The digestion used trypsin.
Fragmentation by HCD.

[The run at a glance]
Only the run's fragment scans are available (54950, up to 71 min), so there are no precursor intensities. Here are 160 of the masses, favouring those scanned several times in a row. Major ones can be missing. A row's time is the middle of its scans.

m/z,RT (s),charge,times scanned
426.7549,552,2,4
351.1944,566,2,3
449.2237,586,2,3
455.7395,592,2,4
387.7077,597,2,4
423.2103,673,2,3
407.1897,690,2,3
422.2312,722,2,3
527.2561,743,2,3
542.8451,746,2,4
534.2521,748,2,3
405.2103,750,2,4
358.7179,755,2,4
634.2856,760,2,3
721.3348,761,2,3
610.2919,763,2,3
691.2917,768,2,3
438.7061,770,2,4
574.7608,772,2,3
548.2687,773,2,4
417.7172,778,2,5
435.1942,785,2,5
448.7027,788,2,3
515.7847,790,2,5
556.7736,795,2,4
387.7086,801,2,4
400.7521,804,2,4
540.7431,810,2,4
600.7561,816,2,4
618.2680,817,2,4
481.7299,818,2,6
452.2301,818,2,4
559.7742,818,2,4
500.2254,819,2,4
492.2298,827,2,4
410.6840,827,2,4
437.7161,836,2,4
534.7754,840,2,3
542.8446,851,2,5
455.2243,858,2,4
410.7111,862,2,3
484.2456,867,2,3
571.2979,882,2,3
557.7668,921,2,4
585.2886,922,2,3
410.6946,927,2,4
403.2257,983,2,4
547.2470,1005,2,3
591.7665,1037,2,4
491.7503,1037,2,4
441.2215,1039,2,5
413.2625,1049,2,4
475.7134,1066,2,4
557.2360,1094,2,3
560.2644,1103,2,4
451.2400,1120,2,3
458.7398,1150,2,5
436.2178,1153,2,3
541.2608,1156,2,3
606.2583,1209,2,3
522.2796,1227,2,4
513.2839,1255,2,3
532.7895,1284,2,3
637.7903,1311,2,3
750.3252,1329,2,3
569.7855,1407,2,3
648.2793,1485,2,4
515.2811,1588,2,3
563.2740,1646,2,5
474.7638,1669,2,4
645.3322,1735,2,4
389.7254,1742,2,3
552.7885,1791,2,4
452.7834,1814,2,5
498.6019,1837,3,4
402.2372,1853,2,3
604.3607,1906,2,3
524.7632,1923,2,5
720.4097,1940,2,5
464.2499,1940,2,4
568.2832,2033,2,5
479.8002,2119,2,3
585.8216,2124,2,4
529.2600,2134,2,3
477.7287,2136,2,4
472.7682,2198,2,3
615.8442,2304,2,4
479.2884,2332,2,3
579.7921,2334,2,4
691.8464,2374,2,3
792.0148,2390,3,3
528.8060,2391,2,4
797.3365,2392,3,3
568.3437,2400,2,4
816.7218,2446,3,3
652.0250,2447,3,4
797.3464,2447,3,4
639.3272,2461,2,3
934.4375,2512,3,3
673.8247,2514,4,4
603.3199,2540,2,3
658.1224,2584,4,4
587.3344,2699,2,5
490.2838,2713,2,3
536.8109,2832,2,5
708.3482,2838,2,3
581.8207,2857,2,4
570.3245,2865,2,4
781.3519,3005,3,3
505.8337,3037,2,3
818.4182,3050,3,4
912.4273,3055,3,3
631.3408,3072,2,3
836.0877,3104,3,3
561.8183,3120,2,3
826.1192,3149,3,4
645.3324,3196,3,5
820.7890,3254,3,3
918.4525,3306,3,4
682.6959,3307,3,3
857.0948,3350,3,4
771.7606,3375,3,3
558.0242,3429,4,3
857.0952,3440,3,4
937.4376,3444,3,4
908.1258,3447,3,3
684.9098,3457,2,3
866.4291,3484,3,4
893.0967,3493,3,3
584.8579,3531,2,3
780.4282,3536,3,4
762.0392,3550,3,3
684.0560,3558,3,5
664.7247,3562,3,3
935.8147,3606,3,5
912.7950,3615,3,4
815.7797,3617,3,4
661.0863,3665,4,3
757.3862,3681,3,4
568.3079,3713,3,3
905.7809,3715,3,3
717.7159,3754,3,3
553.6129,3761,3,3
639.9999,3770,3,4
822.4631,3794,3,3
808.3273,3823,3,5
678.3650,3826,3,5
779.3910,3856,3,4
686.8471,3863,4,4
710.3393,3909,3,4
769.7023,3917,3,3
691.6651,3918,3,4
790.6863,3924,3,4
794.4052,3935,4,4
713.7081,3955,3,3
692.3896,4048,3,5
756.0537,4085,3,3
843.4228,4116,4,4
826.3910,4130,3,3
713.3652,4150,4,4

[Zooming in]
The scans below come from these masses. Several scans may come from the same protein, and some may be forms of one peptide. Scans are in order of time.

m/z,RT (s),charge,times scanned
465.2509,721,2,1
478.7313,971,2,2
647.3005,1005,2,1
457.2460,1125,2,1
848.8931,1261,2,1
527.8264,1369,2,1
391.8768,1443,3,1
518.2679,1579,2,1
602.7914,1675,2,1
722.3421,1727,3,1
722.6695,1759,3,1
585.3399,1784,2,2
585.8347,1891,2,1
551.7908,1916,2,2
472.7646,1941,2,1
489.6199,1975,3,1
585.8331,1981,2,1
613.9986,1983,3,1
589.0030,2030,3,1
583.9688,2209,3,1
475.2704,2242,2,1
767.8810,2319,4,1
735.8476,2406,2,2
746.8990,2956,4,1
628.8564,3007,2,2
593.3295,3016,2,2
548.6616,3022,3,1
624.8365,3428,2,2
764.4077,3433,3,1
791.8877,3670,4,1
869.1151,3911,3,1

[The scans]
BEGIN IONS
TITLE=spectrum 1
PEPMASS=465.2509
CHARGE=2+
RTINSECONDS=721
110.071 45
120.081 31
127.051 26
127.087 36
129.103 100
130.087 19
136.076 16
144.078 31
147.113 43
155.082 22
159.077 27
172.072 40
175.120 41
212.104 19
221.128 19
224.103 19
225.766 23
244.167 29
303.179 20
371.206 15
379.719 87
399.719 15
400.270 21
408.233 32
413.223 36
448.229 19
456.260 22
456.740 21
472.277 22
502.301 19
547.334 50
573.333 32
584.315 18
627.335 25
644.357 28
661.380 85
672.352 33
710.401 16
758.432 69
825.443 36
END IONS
Match: NGPNFRPK (0.99)
Interpreted peaks: imm F 120.081, internal-GP-CO 127.087, y1-H2O 129.103, y1-NH3 130.087, a2 144.078, y1 147.113, internal-GP 155.082, b2 172.072, internal-PN 212.104, y2 244.167, y6-NH3 2+ 371.206, y6 2+ 379.719, y7-NH3 2+ 399.719, y3 400.270, y7 2+ 408.233, prec-NH3 2+ 456.740, y4 547.334, y5-NH3 644.357, y5 661.380, y6 758.432

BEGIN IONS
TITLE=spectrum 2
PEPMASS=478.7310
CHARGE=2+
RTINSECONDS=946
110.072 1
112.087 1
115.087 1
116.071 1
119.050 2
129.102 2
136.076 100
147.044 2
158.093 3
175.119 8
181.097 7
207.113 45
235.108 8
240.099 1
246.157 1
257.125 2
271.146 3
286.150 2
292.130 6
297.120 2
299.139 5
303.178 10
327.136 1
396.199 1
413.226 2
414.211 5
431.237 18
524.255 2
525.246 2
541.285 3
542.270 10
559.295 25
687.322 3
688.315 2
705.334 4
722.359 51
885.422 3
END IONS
Match: AYYQQGAR (0.99)
Protein: Fructose-bisphosphate aldolase (FBA6, A0A9R1GUC0)
Interpreted peaks: imm R-NH3 112.087, imm Y 136.076, y1-NH3 158.093, y1 175.119, a2 207.113, b2 235.108, y2 246.157, internal-QQ 257.125, y3-NH3 286.150, internal-YQ 292.130, internal-YY-CO 299.139, y3 303.178, internal-YY 327.136, y4-H2O 413.226, y4-NH3 414.211, y4 431.237, y5-NH3 542.270, y5 559.295, y6-NH3 705.334, y6 722.359, y7 885.422

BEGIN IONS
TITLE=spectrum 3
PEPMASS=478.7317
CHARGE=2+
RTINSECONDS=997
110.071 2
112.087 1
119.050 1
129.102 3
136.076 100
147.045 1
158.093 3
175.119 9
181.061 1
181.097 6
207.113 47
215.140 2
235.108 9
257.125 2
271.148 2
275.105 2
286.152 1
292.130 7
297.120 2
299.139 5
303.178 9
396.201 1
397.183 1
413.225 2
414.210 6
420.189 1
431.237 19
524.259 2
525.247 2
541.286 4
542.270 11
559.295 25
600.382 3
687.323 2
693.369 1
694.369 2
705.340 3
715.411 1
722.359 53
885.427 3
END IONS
The same precursor as scan 2. Shared peaks include that scan's b2, y1, y3, y4, y5, y6 and y7.
Match: AYYQQGAR (0.99)
Protein: Fructose-bisphosphate aldolase (FBA6, A0A9R1GUC0)
Interpreted peaks: imm R-NH3 112.087, imm Y 136.076, y1-NH3 158.093, y1 175.119, a2 207.113, b2 235.108, internal-QQ 257.125, y3-NH3 286.152, internal-YQ 292.130, y3 303.178, y4-H2O 413.225, y4-NH3 414.210, internal-YQQ 420.189, y4 431.237, y5-NH3 542.270, y5 559.295, y6-NH3 705.340, y6 722.359, y7 885.427

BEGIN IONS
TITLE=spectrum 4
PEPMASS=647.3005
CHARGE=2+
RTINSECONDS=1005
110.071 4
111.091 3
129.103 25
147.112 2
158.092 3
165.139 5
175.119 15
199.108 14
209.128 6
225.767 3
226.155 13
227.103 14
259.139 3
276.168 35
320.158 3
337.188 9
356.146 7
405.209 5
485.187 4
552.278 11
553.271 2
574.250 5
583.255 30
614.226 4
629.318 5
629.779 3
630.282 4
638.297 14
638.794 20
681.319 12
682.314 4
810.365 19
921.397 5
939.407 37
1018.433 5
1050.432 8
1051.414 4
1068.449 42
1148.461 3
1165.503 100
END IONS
Match: KPEEEEFETR (0.99)
Interpreted peaks: y1-NH3 158.092, y1 175.119, internal-PE-CO 199.108, b2-NH3 209.128, b2 226.155, internal-PE 227.103, y2-NH3 259.139, y2 276.168, b3-H2O 337.188, internal-PEE 356.146, y3 405.209, internal-PEEE 485.187, y4 552.278, y9-H2O 2+ 574.250, y9 2+ 583.255, internal-PEEEE 614.226, prec-H2O 2+ 638.297, prec-NH3 2+ 638.794, y5 681.319, y6 810.365, y7-H2O 921.397, y7 939.407, b8 1018.433, y8-H2O 1050.432, y8-NH3 1051.414, y8 1068.449, y9 1165.503

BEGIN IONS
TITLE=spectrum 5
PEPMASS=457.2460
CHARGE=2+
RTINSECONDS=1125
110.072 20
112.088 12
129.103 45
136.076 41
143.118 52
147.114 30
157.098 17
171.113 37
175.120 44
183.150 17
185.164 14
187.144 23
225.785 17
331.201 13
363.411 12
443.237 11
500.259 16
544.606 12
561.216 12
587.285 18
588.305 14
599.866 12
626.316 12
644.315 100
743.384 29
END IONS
Match: GLVGSGPNGR (0.99)
Interpreted peaks: imm R-NH3 112.088, internal-VG-CO 129.103, a2 143.118, internal-VG 157.098, b2 171.113, y1 175.120, y4 443.237, y5 500.259, y6 587.285, y7 644.315, y8 743.384

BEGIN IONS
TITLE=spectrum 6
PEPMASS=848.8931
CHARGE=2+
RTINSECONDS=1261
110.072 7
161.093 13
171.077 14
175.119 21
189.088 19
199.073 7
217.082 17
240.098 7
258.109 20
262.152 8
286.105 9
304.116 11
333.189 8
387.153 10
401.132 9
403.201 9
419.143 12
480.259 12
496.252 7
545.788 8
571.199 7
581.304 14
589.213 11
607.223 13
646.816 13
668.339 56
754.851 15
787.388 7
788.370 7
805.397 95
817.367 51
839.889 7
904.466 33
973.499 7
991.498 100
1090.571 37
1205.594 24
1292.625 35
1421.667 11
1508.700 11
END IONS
Match: TSSESDVSVHSTFASR (0.99)
Interpreted peaks: imm H 110.072, a2 161.093, b2-H2O 171.077, y1 175.119, b2 189.088, internal-SE-H2O 199.073, internal-SE 217.082, b3-H2O 258.109, y2 262.152, internal-SSE-H2O 286.105, internal-SSE 304.116, y3 333.189, b4-H2O 387.153, internal-SESD 419.143, y4 480.259, y9 2+ 496.252, y10 2+ 545.788, y5 581.304, b6-H2O 589.213, b6 607.223, y12 2+ 646.816, y6 668.339, y14 2+ 754.851, y7-H2O 787.388, y7-NH3 788.370, y7 805.397, prec-H2O 2+ 839.889, y8 904.466, y9 991.498, y10 1090.571, y11 1205.594, y12 1292.625, y13 1421.667, y14 1508.700

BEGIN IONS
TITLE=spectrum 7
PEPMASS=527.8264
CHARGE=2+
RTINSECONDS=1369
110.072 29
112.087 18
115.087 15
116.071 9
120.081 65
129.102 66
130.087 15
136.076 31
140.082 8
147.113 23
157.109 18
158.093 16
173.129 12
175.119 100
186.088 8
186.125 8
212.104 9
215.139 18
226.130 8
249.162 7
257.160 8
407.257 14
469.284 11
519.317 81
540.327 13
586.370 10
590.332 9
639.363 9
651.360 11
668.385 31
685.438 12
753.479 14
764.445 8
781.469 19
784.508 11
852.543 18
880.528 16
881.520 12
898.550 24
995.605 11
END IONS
Match: RNVVAQLVR (0.99)
Interpreted peaks: imm R-NH3 112.087, y1-H2O 157.109, y1-NH3 158.093, y1 175.119, y2-NH3 257.160, prec-NH3 2+ 519.317, b5 540.327, y5 586.370, b6-NH3 651.360, b6 668.385, y6 685.438, a7 753.479, b7-NH3 764.445, b7 781.469, y7 784.508, y8-NH3 881.520, y8 898.550

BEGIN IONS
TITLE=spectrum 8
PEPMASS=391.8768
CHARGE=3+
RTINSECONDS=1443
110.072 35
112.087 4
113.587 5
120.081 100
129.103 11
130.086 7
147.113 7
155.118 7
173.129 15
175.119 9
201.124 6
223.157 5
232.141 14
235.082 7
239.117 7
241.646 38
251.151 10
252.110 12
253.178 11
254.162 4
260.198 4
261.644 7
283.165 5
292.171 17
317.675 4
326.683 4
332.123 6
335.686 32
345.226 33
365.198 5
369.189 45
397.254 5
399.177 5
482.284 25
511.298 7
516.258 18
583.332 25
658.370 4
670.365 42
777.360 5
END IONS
Match: RPDFFNHLK (0.99)
Interpreted peaks: imm H 110.072, imm R-NH3 112.087, imm F 120.081, y1-H2O 129.103, y1-NH3 130.086, y1 147.113, b2 254.162, y2 260.198, b3 369.189, y3 397.254, internal-FNH 399.177, y4 511.298, b4 516.258, y5 658.370, b6 777.360

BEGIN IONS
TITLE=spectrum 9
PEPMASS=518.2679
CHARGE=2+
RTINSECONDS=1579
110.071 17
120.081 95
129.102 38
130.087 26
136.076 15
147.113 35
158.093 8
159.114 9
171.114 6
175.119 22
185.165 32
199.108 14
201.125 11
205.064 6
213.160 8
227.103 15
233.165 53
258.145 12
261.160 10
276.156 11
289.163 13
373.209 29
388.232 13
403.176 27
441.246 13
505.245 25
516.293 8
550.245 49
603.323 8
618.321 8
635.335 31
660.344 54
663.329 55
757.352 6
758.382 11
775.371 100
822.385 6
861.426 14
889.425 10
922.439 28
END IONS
Match: LFDGSQVGGR (0.90)
Interpreted peaks: imm F 120.081, y1-NH3 158.093, y1 175.119, a2 233.165, b2 261.160, y3 289.163, y4 388.232, y5 516.293, y6 603.323, y7 660.344, y8 775.371, y9 922.439

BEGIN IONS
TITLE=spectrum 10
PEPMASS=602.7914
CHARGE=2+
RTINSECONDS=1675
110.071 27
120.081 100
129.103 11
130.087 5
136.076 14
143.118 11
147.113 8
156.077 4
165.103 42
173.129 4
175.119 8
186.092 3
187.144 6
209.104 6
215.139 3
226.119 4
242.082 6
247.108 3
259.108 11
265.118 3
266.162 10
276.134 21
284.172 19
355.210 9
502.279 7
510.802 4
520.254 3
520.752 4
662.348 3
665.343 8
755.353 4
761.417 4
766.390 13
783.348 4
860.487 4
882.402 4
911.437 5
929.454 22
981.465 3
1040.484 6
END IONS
Match: FQYTYFAHK (0.99)
Interpreted peaks: imm H 110.071, imm F 120.081, y1-H2O 129.103, y1-NH3 130.087, imm Y 136.076, y1 147.113, internal-AH 209.104, internal-YT-H2O 247.108, b2-NH3 259.108, internal-YT 265.118, y2-H2O 266.162, b2 276.134, y2 284.172, y3 355.210, y4 502.279, y8-H2O 2+ 520.254, y8-NH3 2+ 520.752, y5 665.343, y6 766.390, y7-H2O 911.437, y7 929.454, y8-NH3 1040.484

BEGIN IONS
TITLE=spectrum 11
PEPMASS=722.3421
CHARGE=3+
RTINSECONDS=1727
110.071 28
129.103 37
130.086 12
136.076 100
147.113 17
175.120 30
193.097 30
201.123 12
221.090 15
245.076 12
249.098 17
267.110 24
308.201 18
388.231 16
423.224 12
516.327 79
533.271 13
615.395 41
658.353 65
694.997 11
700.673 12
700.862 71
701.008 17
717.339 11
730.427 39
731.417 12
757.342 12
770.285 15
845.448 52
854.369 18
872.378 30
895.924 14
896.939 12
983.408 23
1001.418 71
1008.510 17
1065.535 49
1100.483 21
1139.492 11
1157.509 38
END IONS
Match: EDENRLDEVGYDDVGGVRK (0.99)
Interpreted peaks: y1-H2O 129.103, y1-NH3 130.086, imm Y 136.076, y1 147.113, internal-GY-CO 193.097, internal-GY 221.090, b2 245.076, y6 2+ 308.201, y8 2+ 423.224, y5 516.327, y10 2+ 533.271, y6 615.395, y7 730.427, b6 757.342, y8 845.448, b7-H2O 854.369, b7 872.378, b8-H2O 983.408, b8 1001.418, y9 1008.510, y10 1065.535, b9 1100.483, b10-H2O 1139.492, b10 1157.509

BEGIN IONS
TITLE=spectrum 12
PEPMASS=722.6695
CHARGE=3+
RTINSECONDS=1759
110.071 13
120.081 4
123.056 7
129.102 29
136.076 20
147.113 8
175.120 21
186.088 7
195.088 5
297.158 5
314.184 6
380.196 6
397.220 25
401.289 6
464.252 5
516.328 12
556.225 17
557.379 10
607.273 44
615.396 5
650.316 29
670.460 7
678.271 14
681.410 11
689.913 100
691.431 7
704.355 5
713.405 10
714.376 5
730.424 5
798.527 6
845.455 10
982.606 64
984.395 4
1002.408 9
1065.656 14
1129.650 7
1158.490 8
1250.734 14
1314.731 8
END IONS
Match: EDEERLDDVGYDDVGGVRK (0.50) or EDEDRLDEVGYDDVGGVRK (0.35)
Different peptides fit this precursor.
Interpreted peaks for the leading candidate: y1-H2O 129.102, imm Y 136.076, y1 147.113, y5 516.328, y6 615.396, y7 730.424, y8 845.455, b8-H2O 984.395, b8 1002.408, b10 1158.490

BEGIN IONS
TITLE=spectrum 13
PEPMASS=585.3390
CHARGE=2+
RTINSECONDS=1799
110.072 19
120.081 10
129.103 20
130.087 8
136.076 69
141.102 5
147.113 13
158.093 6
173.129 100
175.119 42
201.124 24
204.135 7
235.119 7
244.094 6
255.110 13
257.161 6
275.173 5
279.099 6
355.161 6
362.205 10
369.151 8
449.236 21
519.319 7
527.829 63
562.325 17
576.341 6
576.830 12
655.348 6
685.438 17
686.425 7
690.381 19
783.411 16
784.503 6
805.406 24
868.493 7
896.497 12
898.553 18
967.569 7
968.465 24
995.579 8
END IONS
Compared with scan 7, the neutral mass is about 115.03 Da heavier. Recurring here: scan 7's y1, y6, y7 and y8. Shifted by that mass: that scan's b5 to 655.348 (b6 here), b6 to 783.411 (b7 here), b7 to 896.497 (b8 here).
Match: DRNVVAQLVR (0.99)
Interpreted peaks: y1-NH3 158.093, y1 175.119, b2-NH3 255.110, y2-NH3 257.161, b3-NH3 369.151, y9-NH3 2+ 519.319, y9 2+ 527.829, prec-H2O 2+ 576.341, prec-NH3 2+ 576.830, b6 655.348, y6 685.438, b7 783.411, y7 784.503, b8 896.497, y8 898.553

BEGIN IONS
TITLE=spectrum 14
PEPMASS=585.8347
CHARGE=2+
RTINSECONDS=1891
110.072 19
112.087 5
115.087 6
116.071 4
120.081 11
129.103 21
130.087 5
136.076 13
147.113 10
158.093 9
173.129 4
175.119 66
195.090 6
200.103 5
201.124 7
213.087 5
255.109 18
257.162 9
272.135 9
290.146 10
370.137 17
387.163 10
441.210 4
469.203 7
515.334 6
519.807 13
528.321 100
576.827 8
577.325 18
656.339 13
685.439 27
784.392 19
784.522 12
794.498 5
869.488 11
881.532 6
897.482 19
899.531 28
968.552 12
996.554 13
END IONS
Relative to scan 13, the neutral mass is about 0.99 Da heavier. The peaks in common include scan 13's y1 and y6. Moved by the same mass, divided by the ion's charge: that scan's b6 to 656.339, b7 to 784.392, b8 to 897.482, y8 to 899.531, y9 2+ to 528.321.
Match: DRN[Deamidated]VVAQLVR (0.99)
Interpreted peaks: imm R-NH3 112.087, y1-NH3 158.093, y1 175.119, internal-AQ 200.103, b2-NH3 255.109, y2-NH3 257.162, b2 272.135, b3-NH3 370.137, b3 387.163, b4-NH3 469.203, y4 515.334, y9-NH3 2+ 519.807, y9 2+ 528.321, prec-H2O 2+ 576.827, prec-NH3 2+ 577.325, b6 656.339, y6 685.439, b7 784.392, a8 869.488, b8 897.482, y8 899.531, a9 968.552, b9 996.554

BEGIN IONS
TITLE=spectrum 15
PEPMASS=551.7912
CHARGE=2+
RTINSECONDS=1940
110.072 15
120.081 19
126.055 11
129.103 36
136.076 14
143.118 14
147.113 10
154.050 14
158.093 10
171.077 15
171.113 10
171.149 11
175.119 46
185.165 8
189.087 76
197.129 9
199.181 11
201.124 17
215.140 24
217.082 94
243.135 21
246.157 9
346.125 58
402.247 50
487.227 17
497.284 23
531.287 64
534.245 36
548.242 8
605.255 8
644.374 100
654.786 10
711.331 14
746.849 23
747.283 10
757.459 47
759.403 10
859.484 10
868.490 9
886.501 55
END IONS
Match: SEEILEGVAR (0.99)
Interpreted peaks: internal-VA-CO 143.118, y1-NH3 158.093, internal-VA 171.113, y1 175.119, a2 189.087, internal-EI-CO 215.140, b2 217.082, internal-EI 243.135, y2 246.157, b3 346.125, y4 402.247, y5 531.287, y6 644.374, y7 757.459, y8-H2O 868.490, y8 886.501

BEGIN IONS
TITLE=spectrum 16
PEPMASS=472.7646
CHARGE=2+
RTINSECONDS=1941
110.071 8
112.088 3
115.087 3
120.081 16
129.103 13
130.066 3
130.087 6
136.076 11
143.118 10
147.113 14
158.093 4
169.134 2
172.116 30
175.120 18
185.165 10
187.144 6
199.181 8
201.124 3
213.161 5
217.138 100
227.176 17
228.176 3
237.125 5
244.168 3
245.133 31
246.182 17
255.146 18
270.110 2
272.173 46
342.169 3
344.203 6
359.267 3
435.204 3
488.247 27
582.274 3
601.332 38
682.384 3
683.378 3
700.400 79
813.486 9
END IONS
Match: MIVLSEPR (0.99)
Interpreted peaks: imm R-NH3 112.088, y1-NH3 158.093, y1 175.120, internal-IV-CO 185.165, internal-LS 201.124, internal-IV 213.161, a2 217.138, b2 245.133, y2-NH3 255.146, y2 272.173, b3 344.203, y4 488.247, y5 601.332, y6-H2O 682.384, y6-NH3 683.378, y6 700.400, y7 813.486

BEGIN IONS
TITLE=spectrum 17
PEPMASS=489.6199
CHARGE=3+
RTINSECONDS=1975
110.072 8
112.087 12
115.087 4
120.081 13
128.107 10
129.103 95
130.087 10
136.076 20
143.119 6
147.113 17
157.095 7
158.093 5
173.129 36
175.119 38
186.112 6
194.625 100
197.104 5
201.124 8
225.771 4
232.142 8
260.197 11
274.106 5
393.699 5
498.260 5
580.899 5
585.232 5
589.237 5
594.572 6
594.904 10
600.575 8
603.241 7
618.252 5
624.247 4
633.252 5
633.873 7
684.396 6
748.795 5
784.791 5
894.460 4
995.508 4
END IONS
Match: VTGDAFIRPHLLK (0.90)
Interpreted peaks: imm H 110.072, imm R-NH3 112.087, imm F 120.081, y1-H2O 129.103, y1-NH3 130.087, y1 147.113, a2 173.129, b2 201.124, y2 260.197, internal-TGD 274.106, y11 2+ 633.873, y12 2+ 684.396

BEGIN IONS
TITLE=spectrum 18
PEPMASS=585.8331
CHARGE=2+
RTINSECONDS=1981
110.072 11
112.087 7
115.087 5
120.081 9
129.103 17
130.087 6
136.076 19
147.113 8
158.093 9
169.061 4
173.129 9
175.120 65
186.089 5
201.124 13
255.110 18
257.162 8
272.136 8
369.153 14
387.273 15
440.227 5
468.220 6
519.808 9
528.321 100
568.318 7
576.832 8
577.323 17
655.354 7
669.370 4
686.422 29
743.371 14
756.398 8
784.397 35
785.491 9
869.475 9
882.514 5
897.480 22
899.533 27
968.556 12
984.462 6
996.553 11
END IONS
The same precursor as scan 14, but 2 min later. A modification may sit on another residue here, which would move the fragments between the two sites. Shared peaks include that scan's b2, b7, b8, b9, y1, y8 and y9 2+.
Match: DRNVVAQ[Deamidated]LVR (0.99)
Interpreted peaks: imm R-NH3 112.087, y1-NH3 158.093, y1 175.120, b2-NH3 255.110, y2-NH3 257.162, b2 272.136, b3-NH3 369.153, y3 387.273, b4-NH3 468.220, y9-NH3 2+ 519.808, y9 2+ 528.321, prec-H2O 2+ 576.832, prec-NH3 2+ 577.323, b6 655.354, y6 686.422, a7 756.398, b7 784.397, y7 785.491, y8-NH3 882.514, b8 897.480, y8 899.533, a9 968.556, b9 996.553

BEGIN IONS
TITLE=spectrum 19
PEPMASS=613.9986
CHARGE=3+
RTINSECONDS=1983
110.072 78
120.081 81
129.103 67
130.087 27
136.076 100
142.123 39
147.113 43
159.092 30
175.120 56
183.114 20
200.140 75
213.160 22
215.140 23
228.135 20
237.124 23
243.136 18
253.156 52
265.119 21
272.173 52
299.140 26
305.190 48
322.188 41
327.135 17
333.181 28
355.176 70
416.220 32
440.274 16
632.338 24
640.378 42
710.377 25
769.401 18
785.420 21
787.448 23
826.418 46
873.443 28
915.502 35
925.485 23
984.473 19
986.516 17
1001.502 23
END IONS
Match: RIEAIGFQVGHQLSER (0.90)
Protein: Trafficking protein particle complex subunit 6B (LOC123103347, A0A096UT45)
Interpreted peaks: imm H 110.072, imm F 120.081, y1 175.120, y5 632.338, b6 640.378, y6 769.401, b7 787.448, y7 826.418, b8 915.502, y8 925.485

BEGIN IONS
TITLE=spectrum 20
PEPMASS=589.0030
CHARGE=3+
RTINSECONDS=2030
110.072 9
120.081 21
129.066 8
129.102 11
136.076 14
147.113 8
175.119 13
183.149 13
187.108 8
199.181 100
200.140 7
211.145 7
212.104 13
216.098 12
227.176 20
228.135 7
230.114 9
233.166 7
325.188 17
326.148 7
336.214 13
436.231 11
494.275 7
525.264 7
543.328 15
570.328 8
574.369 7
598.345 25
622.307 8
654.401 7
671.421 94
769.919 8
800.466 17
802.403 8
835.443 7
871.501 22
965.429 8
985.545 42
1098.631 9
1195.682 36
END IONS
Match: INQTIPIVEIMQIPR (0.55) or none of these (0.45)
Interpreted peaks: y1 175.119, a2 200.140, b2 228.135, b5 570.328, y10 2+ 598.345, y8 985.545, y9 1098.631, y10 1195.682

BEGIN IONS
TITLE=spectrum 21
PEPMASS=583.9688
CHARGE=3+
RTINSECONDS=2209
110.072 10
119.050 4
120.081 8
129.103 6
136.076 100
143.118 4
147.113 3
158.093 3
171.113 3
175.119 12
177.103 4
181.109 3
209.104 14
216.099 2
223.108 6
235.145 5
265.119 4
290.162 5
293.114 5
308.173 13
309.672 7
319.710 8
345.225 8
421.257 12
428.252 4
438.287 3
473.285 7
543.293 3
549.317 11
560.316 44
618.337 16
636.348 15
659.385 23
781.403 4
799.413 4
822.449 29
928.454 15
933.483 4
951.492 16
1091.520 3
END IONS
Match: HAVLQSYEYVSQGLR (0.99)
Interpreted peaks: imm H 110.072, imm Y 136.076, internal-AV-CO 143.118, y1-NH3 158.093, internal-AV 171.113, y1 175.119, a2 181.109, b2 209.104, internal-QS 216.099, internal-YE-CO 265.119, b3-H2O 290.162, internal-YE 293.114, b3 308.173, b6-H2O 2+ 309.672, y3 345.225, b4 421.257, internal-VLQS 428.252, y4 473.285, y5-NH3 543.293, b5 549.317, y5 560.316, b6-H2O 618.337, b6 636.348, y6 659.385, b7-H2O 781.403, b7 799.413, y7 822.449, b8 928.454, y8-H2O 933.483, y8 951.492, b9 1091.520

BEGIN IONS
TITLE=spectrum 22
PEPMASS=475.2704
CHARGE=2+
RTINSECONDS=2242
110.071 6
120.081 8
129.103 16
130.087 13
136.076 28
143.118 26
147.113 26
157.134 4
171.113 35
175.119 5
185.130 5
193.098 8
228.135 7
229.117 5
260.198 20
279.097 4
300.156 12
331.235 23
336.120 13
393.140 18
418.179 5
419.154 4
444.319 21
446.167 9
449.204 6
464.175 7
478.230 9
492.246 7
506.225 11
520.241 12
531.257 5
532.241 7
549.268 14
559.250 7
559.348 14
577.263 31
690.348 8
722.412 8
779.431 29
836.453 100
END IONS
Match: LGGYDLAIK (0.99)
Interpreted peaks: y1-H2O 129.103, y1-NH3 130.087, imm Y 136.076, a2 143.118, y1 147.113, internal-LA-CO 157.134, b2 171.113, internal-LA 185.130, b3 228.135, internal-DL 229.117, y2 260.198, internal-YD 279.097, internal-DLA 300.156, y3 331.235, internal-GYD 336.120, internal-GGYD 393.140, y4 444.319, internal-GYDL 449.204, a5 478.230, b5 506.225, y5 559.348, b7 690.348, y6 722.412, y7 779.431, y8 836.453

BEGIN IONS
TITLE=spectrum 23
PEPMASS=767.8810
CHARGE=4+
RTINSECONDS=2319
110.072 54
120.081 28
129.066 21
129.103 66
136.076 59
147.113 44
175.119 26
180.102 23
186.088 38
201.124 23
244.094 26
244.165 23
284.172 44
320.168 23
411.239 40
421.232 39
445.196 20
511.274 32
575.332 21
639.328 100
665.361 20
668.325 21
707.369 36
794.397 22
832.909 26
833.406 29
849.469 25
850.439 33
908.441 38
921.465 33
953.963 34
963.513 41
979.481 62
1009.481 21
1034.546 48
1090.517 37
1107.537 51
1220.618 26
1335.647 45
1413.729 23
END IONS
Match: IM[Oxidation]IHQPLGGAQGGQTDIDIQANEMLHHK (0.95)
Interpreted peaks: imm H 110.072, internal-GA 129.066, y1-H2O 129.103, y1 147.113, internal-QG 186.088, internal-NE 244.094, y2 284.172, b5 2+ 320.168, y3 421.232, internal-TDID 445.196, b4 511.274, b5-CH4SO 575.332, b5 639.328, y5 665.361, y11 2+ 668.325, y6 794.397, y14 2+ 832.909, y14 2+ M+1 833.406, b7 849.469, y7 908.441, y17 2+ 953.963, b9 963.513, y8 979.481, y18-NH3 2+ 1009.481, b10 1034.546, y9-NH3 1090.517, y9 1107.537, y10 1220.618, y11 1335.647

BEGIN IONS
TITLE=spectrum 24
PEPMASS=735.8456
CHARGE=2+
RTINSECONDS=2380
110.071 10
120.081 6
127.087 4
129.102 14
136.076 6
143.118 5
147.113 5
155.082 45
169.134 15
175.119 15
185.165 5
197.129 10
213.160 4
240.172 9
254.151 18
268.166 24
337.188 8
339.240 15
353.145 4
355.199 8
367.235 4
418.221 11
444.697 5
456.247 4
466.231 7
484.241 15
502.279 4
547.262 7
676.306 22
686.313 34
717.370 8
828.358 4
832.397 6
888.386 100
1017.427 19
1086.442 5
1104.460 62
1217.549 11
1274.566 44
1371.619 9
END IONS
Match: VPGLSEPDEEGWR (0.99)
Interpreted peaks: internal-PG-CO 127.087, internal-PG 155.082, a2 169.134, y1 175.119, b2 197.129, b3 254.151, internal-PGL 268.166, a4 339.240, internal-PGLS 355.199, b4 367.235, y3 418.221, y7 2+ 444.697, internal-PGLSE 484.241, y4 547.262, y5 676.306, y12 2+ 686.313, y7 888.386, y8 1017.427, y9-H2O 1086.442, y9 1104.460, y10 1217.549, y11 1274.566, y12 1371.619

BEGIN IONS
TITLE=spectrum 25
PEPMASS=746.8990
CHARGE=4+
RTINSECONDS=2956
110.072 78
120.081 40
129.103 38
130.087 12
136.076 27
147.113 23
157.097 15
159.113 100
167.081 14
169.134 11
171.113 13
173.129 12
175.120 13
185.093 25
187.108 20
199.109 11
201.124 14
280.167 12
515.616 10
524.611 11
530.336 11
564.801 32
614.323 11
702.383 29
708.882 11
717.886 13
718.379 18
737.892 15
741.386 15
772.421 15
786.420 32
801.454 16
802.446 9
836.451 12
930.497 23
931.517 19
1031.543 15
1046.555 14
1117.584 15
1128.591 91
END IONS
Match: SVPSLSLQDIPREPTHVPTEVGDINGVK (0.90)
Interpreted peaks: imm H 110.072, y1-H2O 129.103, y1-NH3 130.087, y1 147.113, internal-VG 157.097, a2 159.113, internal-PS-H2O 167.081, internal-PT-CO 171.113, internal-SL-CO 173.129, internal-PS 185.093, b2 187.108, internal-PT 199.109, internal-SL 201.124, y5 530.336, y11 2+ 564.801, y7 702.383, y8 801.454, y9 930.497, y10 1031.543, y11 1128.591

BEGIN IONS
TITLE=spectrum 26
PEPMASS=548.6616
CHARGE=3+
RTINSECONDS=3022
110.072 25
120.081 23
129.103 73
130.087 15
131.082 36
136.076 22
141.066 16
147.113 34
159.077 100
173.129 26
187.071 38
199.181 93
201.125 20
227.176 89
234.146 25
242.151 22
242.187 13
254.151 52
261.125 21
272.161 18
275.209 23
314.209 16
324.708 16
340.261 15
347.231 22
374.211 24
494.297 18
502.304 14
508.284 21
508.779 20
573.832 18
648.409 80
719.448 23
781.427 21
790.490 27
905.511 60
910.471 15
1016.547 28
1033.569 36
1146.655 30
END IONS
Match: ASILLLQDAAPYLKK (0.99)
Interpreted peaks: y1-H2O 129.103, y1-NH3 130.087, a2 131.082, imm Y 136.076, b2-H2O 141.066, y1 147.113, b2 159.077, internal-SI-CO 173.129, internal-DA 187.071, internal-IL-CO 199.181, internal-SI 201.125, internal-IL 227.176, internal-LQ 242.151, internal-LK 242.187, b3-H2O 254.151, internal-PY 261.125, b3 272.161, y2 275.209, internal-SIL 314.209, y5 2+ 324.708, internal-ILL 340.261, internal-PYL 374.211, internal-PYLK 502.304, y9-H2O 2+ 508.284, y9-NH3 2+ 508.779, y10 2+ 573.832, y5 648.409, y6 719.448, y7 790.490, y8 905.511, y9-NH3 1016.547, y9 1033.569, y10 1146.655

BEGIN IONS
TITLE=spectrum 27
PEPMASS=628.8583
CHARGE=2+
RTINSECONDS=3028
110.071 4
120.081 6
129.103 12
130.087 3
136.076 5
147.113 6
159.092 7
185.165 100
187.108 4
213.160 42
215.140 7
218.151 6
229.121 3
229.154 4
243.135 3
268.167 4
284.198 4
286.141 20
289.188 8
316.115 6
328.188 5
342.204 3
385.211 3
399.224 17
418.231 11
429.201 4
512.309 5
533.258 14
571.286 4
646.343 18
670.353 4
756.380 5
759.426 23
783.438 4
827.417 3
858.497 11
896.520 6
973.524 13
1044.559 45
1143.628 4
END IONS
Match: LVADVLLDEAAK (0.99)
Interpreted peaks: y1-H2O 129.103, y1-NH3 130.087, y1 147.113, a2 185.165, b2 213.160, y2 218.151, b3 284.198, internal-VAD 286.141, y3 289.188, internal-DEA 316.115, internal-DVL 328.188, internal-LLD 342.204, internal-VADV 385.211, b4 399.224, y4 418.231, internal-LDEA 429.201, y5 533.258, y6 646.343, y7 759.426, y8 858.497, y9 973.524, y10 1044.559, y11 1143.628
Probably mixed in: ELLTTGNYVLLVTGHEK, charge 3, m/z 629.68; its peaks: b2 243.135, y5 571.286, y6 670.353, y7 783.438, y8 896.520

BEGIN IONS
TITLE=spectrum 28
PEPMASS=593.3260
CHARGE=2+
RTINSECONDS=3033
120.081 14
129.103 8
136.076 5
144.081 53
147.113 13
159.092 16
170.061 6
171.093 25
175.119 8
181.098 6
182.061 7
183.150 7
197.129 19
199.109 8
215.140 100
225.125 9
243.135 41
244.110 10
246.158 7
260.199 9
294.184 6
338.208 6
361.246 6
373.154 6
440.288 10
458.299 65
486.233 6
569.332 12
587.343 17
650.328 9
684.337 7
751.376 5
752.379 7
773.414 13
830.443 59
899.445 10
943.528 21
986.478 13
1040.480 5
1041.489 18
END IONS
Match: ELLGWEPTIK (0.99)
Interpreted peaks: y1-H2O 129.103, y1 147.113, imm W 159.092, internal-PT-H2O 181.098, internal-PT 199.109, a2 215.140, b2-H2O 225.125, b2 243.135, internal-GW 244.110, y2 260.199, b3-H2O 338.208, y3 361.246, internal-GWE 373.154, y4-H2O 440.288, y4 458.299, internal-LGWE 486.233, y5-H2O 569.332, y5 587.343, y6 773.414, y7 830.443, y8 943.528

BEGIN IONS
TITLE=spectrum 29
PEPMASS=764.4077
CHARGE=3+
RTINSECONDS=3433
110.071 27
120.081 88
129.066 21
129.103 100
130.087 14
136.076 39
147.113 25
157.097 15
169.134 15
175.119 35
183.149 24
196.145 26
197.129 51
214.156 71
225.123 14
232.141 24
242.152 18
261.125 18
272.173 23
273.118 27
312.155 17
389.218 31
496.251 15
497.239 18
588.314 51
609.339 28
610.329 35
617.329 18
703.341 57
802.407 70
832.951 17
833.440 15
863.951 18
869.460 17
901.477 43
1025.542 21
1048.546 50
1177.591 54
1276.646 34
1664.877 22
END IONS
Match: QISANLPYKVEFVVDNLEGR (0.99)
Interpreted peaks: imm F 120.081, imm Y 136.076, y1 175.119, a2 214.156, b2-NH3 225.123, y2 232.141, b2 242.152, internal-PY 261.125, b3-NH3 312.155, internal-PYK 389.218, b5-H2O 496.251, b5-NH3 497.239, y5 588.314, b6-H2O 609.339, b6-NH3 610.329, internal-PYKVE 617.329, y6 703.341, y7 802.407, y14 2+ 832.951, b8-H2O 869.460, y8 901.477, y18 2+ 1025.542, y9 1048.546, y10 1177.591, y11 1276.646, y14 1664.877

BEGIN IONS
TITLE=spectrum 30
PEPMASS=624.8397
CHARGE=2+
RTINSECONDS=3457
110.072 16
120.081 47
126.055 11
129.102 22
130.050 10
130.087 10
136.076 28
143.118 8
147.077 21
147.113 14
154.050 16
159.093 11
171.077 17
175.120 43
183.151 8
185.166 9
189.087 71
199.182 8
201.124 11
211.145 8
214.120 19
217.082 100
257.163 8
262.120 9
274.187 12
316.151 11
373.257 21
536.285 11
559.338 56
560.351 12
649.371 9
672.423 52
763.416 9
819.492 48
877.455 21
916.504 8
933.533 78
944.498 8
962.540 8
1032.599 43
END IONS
Match: SEVNFLWVVR (0.50) or SEVNFIWVVR (0.50)
The sequence fits with Ile and with Leu.
Interpreted peaks for the leading candidate: imm F 120.081, imm W 159.093, y1 175.120, a2 189.087, internal-VN 214.120, b2 217.082, y2-NH3 257.163, internal-NF 262.120, y2 274.187, b3 316.151, y3 373.257, y4 559.338, y5 672.423, y6 819.492, y7-NH3 916.504, y7 933.533, y8 1032.599

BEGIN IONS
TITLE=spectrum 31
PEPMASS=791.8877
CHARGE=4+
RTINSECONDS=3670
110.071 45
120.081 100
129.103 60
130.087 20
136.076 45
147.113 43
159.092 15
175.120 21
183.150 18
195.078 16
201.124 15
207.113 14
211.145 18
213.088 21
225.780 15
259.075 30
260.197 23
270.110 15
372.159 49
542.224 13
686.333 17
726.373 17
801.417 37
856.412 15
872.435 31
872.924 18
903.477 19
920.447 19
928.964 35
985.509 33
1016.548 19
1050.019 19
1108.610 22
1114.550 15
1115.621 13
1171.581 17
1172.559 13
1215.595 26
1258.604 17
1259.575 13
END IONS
Match: QM[Oxidation]LLFSSDQELLEYVREEHPEWEIK (0.90)
Interpreted peaks: imm H 110.071, imm F 120.081, y1-H2O 129.103, y1-NH3 130.087, imm Y 136.076, y1 147.113, imm W 159.092, b2-NH3 259.075, y2 260.197, b3-NH3 372.159, internal-PEWE 542.224, y11 2+ 726.373, y6 801.417, y14 2+ 928.964, y15 2+ 985.509, y18 2+ 1171.581, y20 2+ 1258.604

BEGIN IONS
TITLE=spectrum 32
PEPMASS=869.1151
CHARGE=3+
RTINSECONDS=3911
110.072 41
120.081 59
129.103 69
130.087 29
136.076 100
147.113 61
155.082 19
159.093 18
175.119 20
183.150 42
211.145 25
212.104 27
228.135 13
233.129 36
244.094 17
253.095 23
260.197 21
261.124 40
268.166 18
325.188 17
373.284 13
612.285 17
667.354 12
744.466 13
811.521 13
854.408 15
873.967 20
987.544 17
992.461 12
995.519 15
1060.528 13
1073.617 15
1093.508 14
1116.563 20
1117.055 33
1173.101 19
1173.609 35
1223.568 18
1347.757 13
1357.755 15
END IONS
Match: YPLNEEILNDAPNINEAATQLIK plus a sodium ion in place of a proton (+21.982 Da), site not determined (0.40) or none of these (0.60)
Interpreted peaks: y1-H2O 129.103, y1-NH3 130.087, imm Y 136.076, y1 147.113, a2 233.129, y2 260.197, b2 261.124, internal-PLN 325.188, y3 373.284, y7 744.466, y16 2+ 873.967, y9 987.544, y20 2+ 1116.563, y20 2+ M+1 1117.055, y21 2+ 1173.101, y21 2+ M+1 1173.609, b10 1223.568

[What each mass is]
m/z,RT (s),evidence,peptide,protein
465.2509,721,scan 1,NGPNFRPK,-
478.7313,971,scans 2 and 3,AYYQQGAR,FBA6
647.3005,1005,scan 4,KPEEEEFETR,-
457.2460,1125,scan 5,GLVGSGPNGR,-
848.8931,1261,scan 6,TSSESDVSVHSTFASR,-
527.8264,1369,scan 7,RNVVAQLVR,-
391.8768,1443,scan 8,RPDFFNHLK,-
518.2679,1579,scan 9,LFDGSQVGGR,-
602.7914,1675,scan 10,FQYTYFAHK,-
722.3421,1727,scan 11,EDENRLDEVGYDDVGGVRK,-
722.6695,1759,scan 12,EDEERLDDVGYDDVGGVRK (uncertain),-
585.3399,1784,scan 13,DRNVVAQLVR,-
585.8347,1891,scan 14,DRN[Deamidated]VVAQLVR,-
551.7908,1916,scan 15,SEEILEGVAR,-
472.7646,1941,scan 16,MIVLSEPR,-
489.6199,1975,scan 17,VTGDAFIRPHLLK,-
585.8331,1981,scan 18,DRNVVAQ[Deamidated]LVR,-
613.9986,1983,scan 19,RIEAIGFQVGHQLSER,Trafficking protein particle complex subunit 6B (A0A096UT45)
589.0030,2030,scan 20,INQTIPIVEIMQIPR (uncertain),-
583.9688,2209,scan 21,HAVLQSYEYVSQGLR,-
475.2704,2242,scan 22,LGGYDLAIK,-
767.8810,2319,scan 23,IM[Oxidation]IHQPLGGAQGGQTDIDIQANEMLHHK,-
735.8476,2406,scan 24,VPGLSEPDEEGWR,-
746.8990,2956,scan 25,SVPSLSLQDIPREPTHVPTEVGDINGVK,-
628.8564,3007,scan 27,LVADVLLDEAAK,-
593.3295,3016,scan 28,ELLGWEPTIK,-
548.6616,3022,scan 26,ASILLLQDAAPYLKK,-
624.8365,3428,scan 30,SEVNFLWVVR (I or L uncertain),-
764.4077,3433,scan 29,QISANLPYKVEFVVDNLEGR,-
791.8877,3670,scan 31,QM[Oxidation]LLFSSDQELLEYVREEHPEWEIK,-
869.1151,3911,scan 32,"YPLNEEILNDAPNINEAATQLIK plus a sodium ion in place of a proton (+21.982 Da), site not determined (only a guess)",-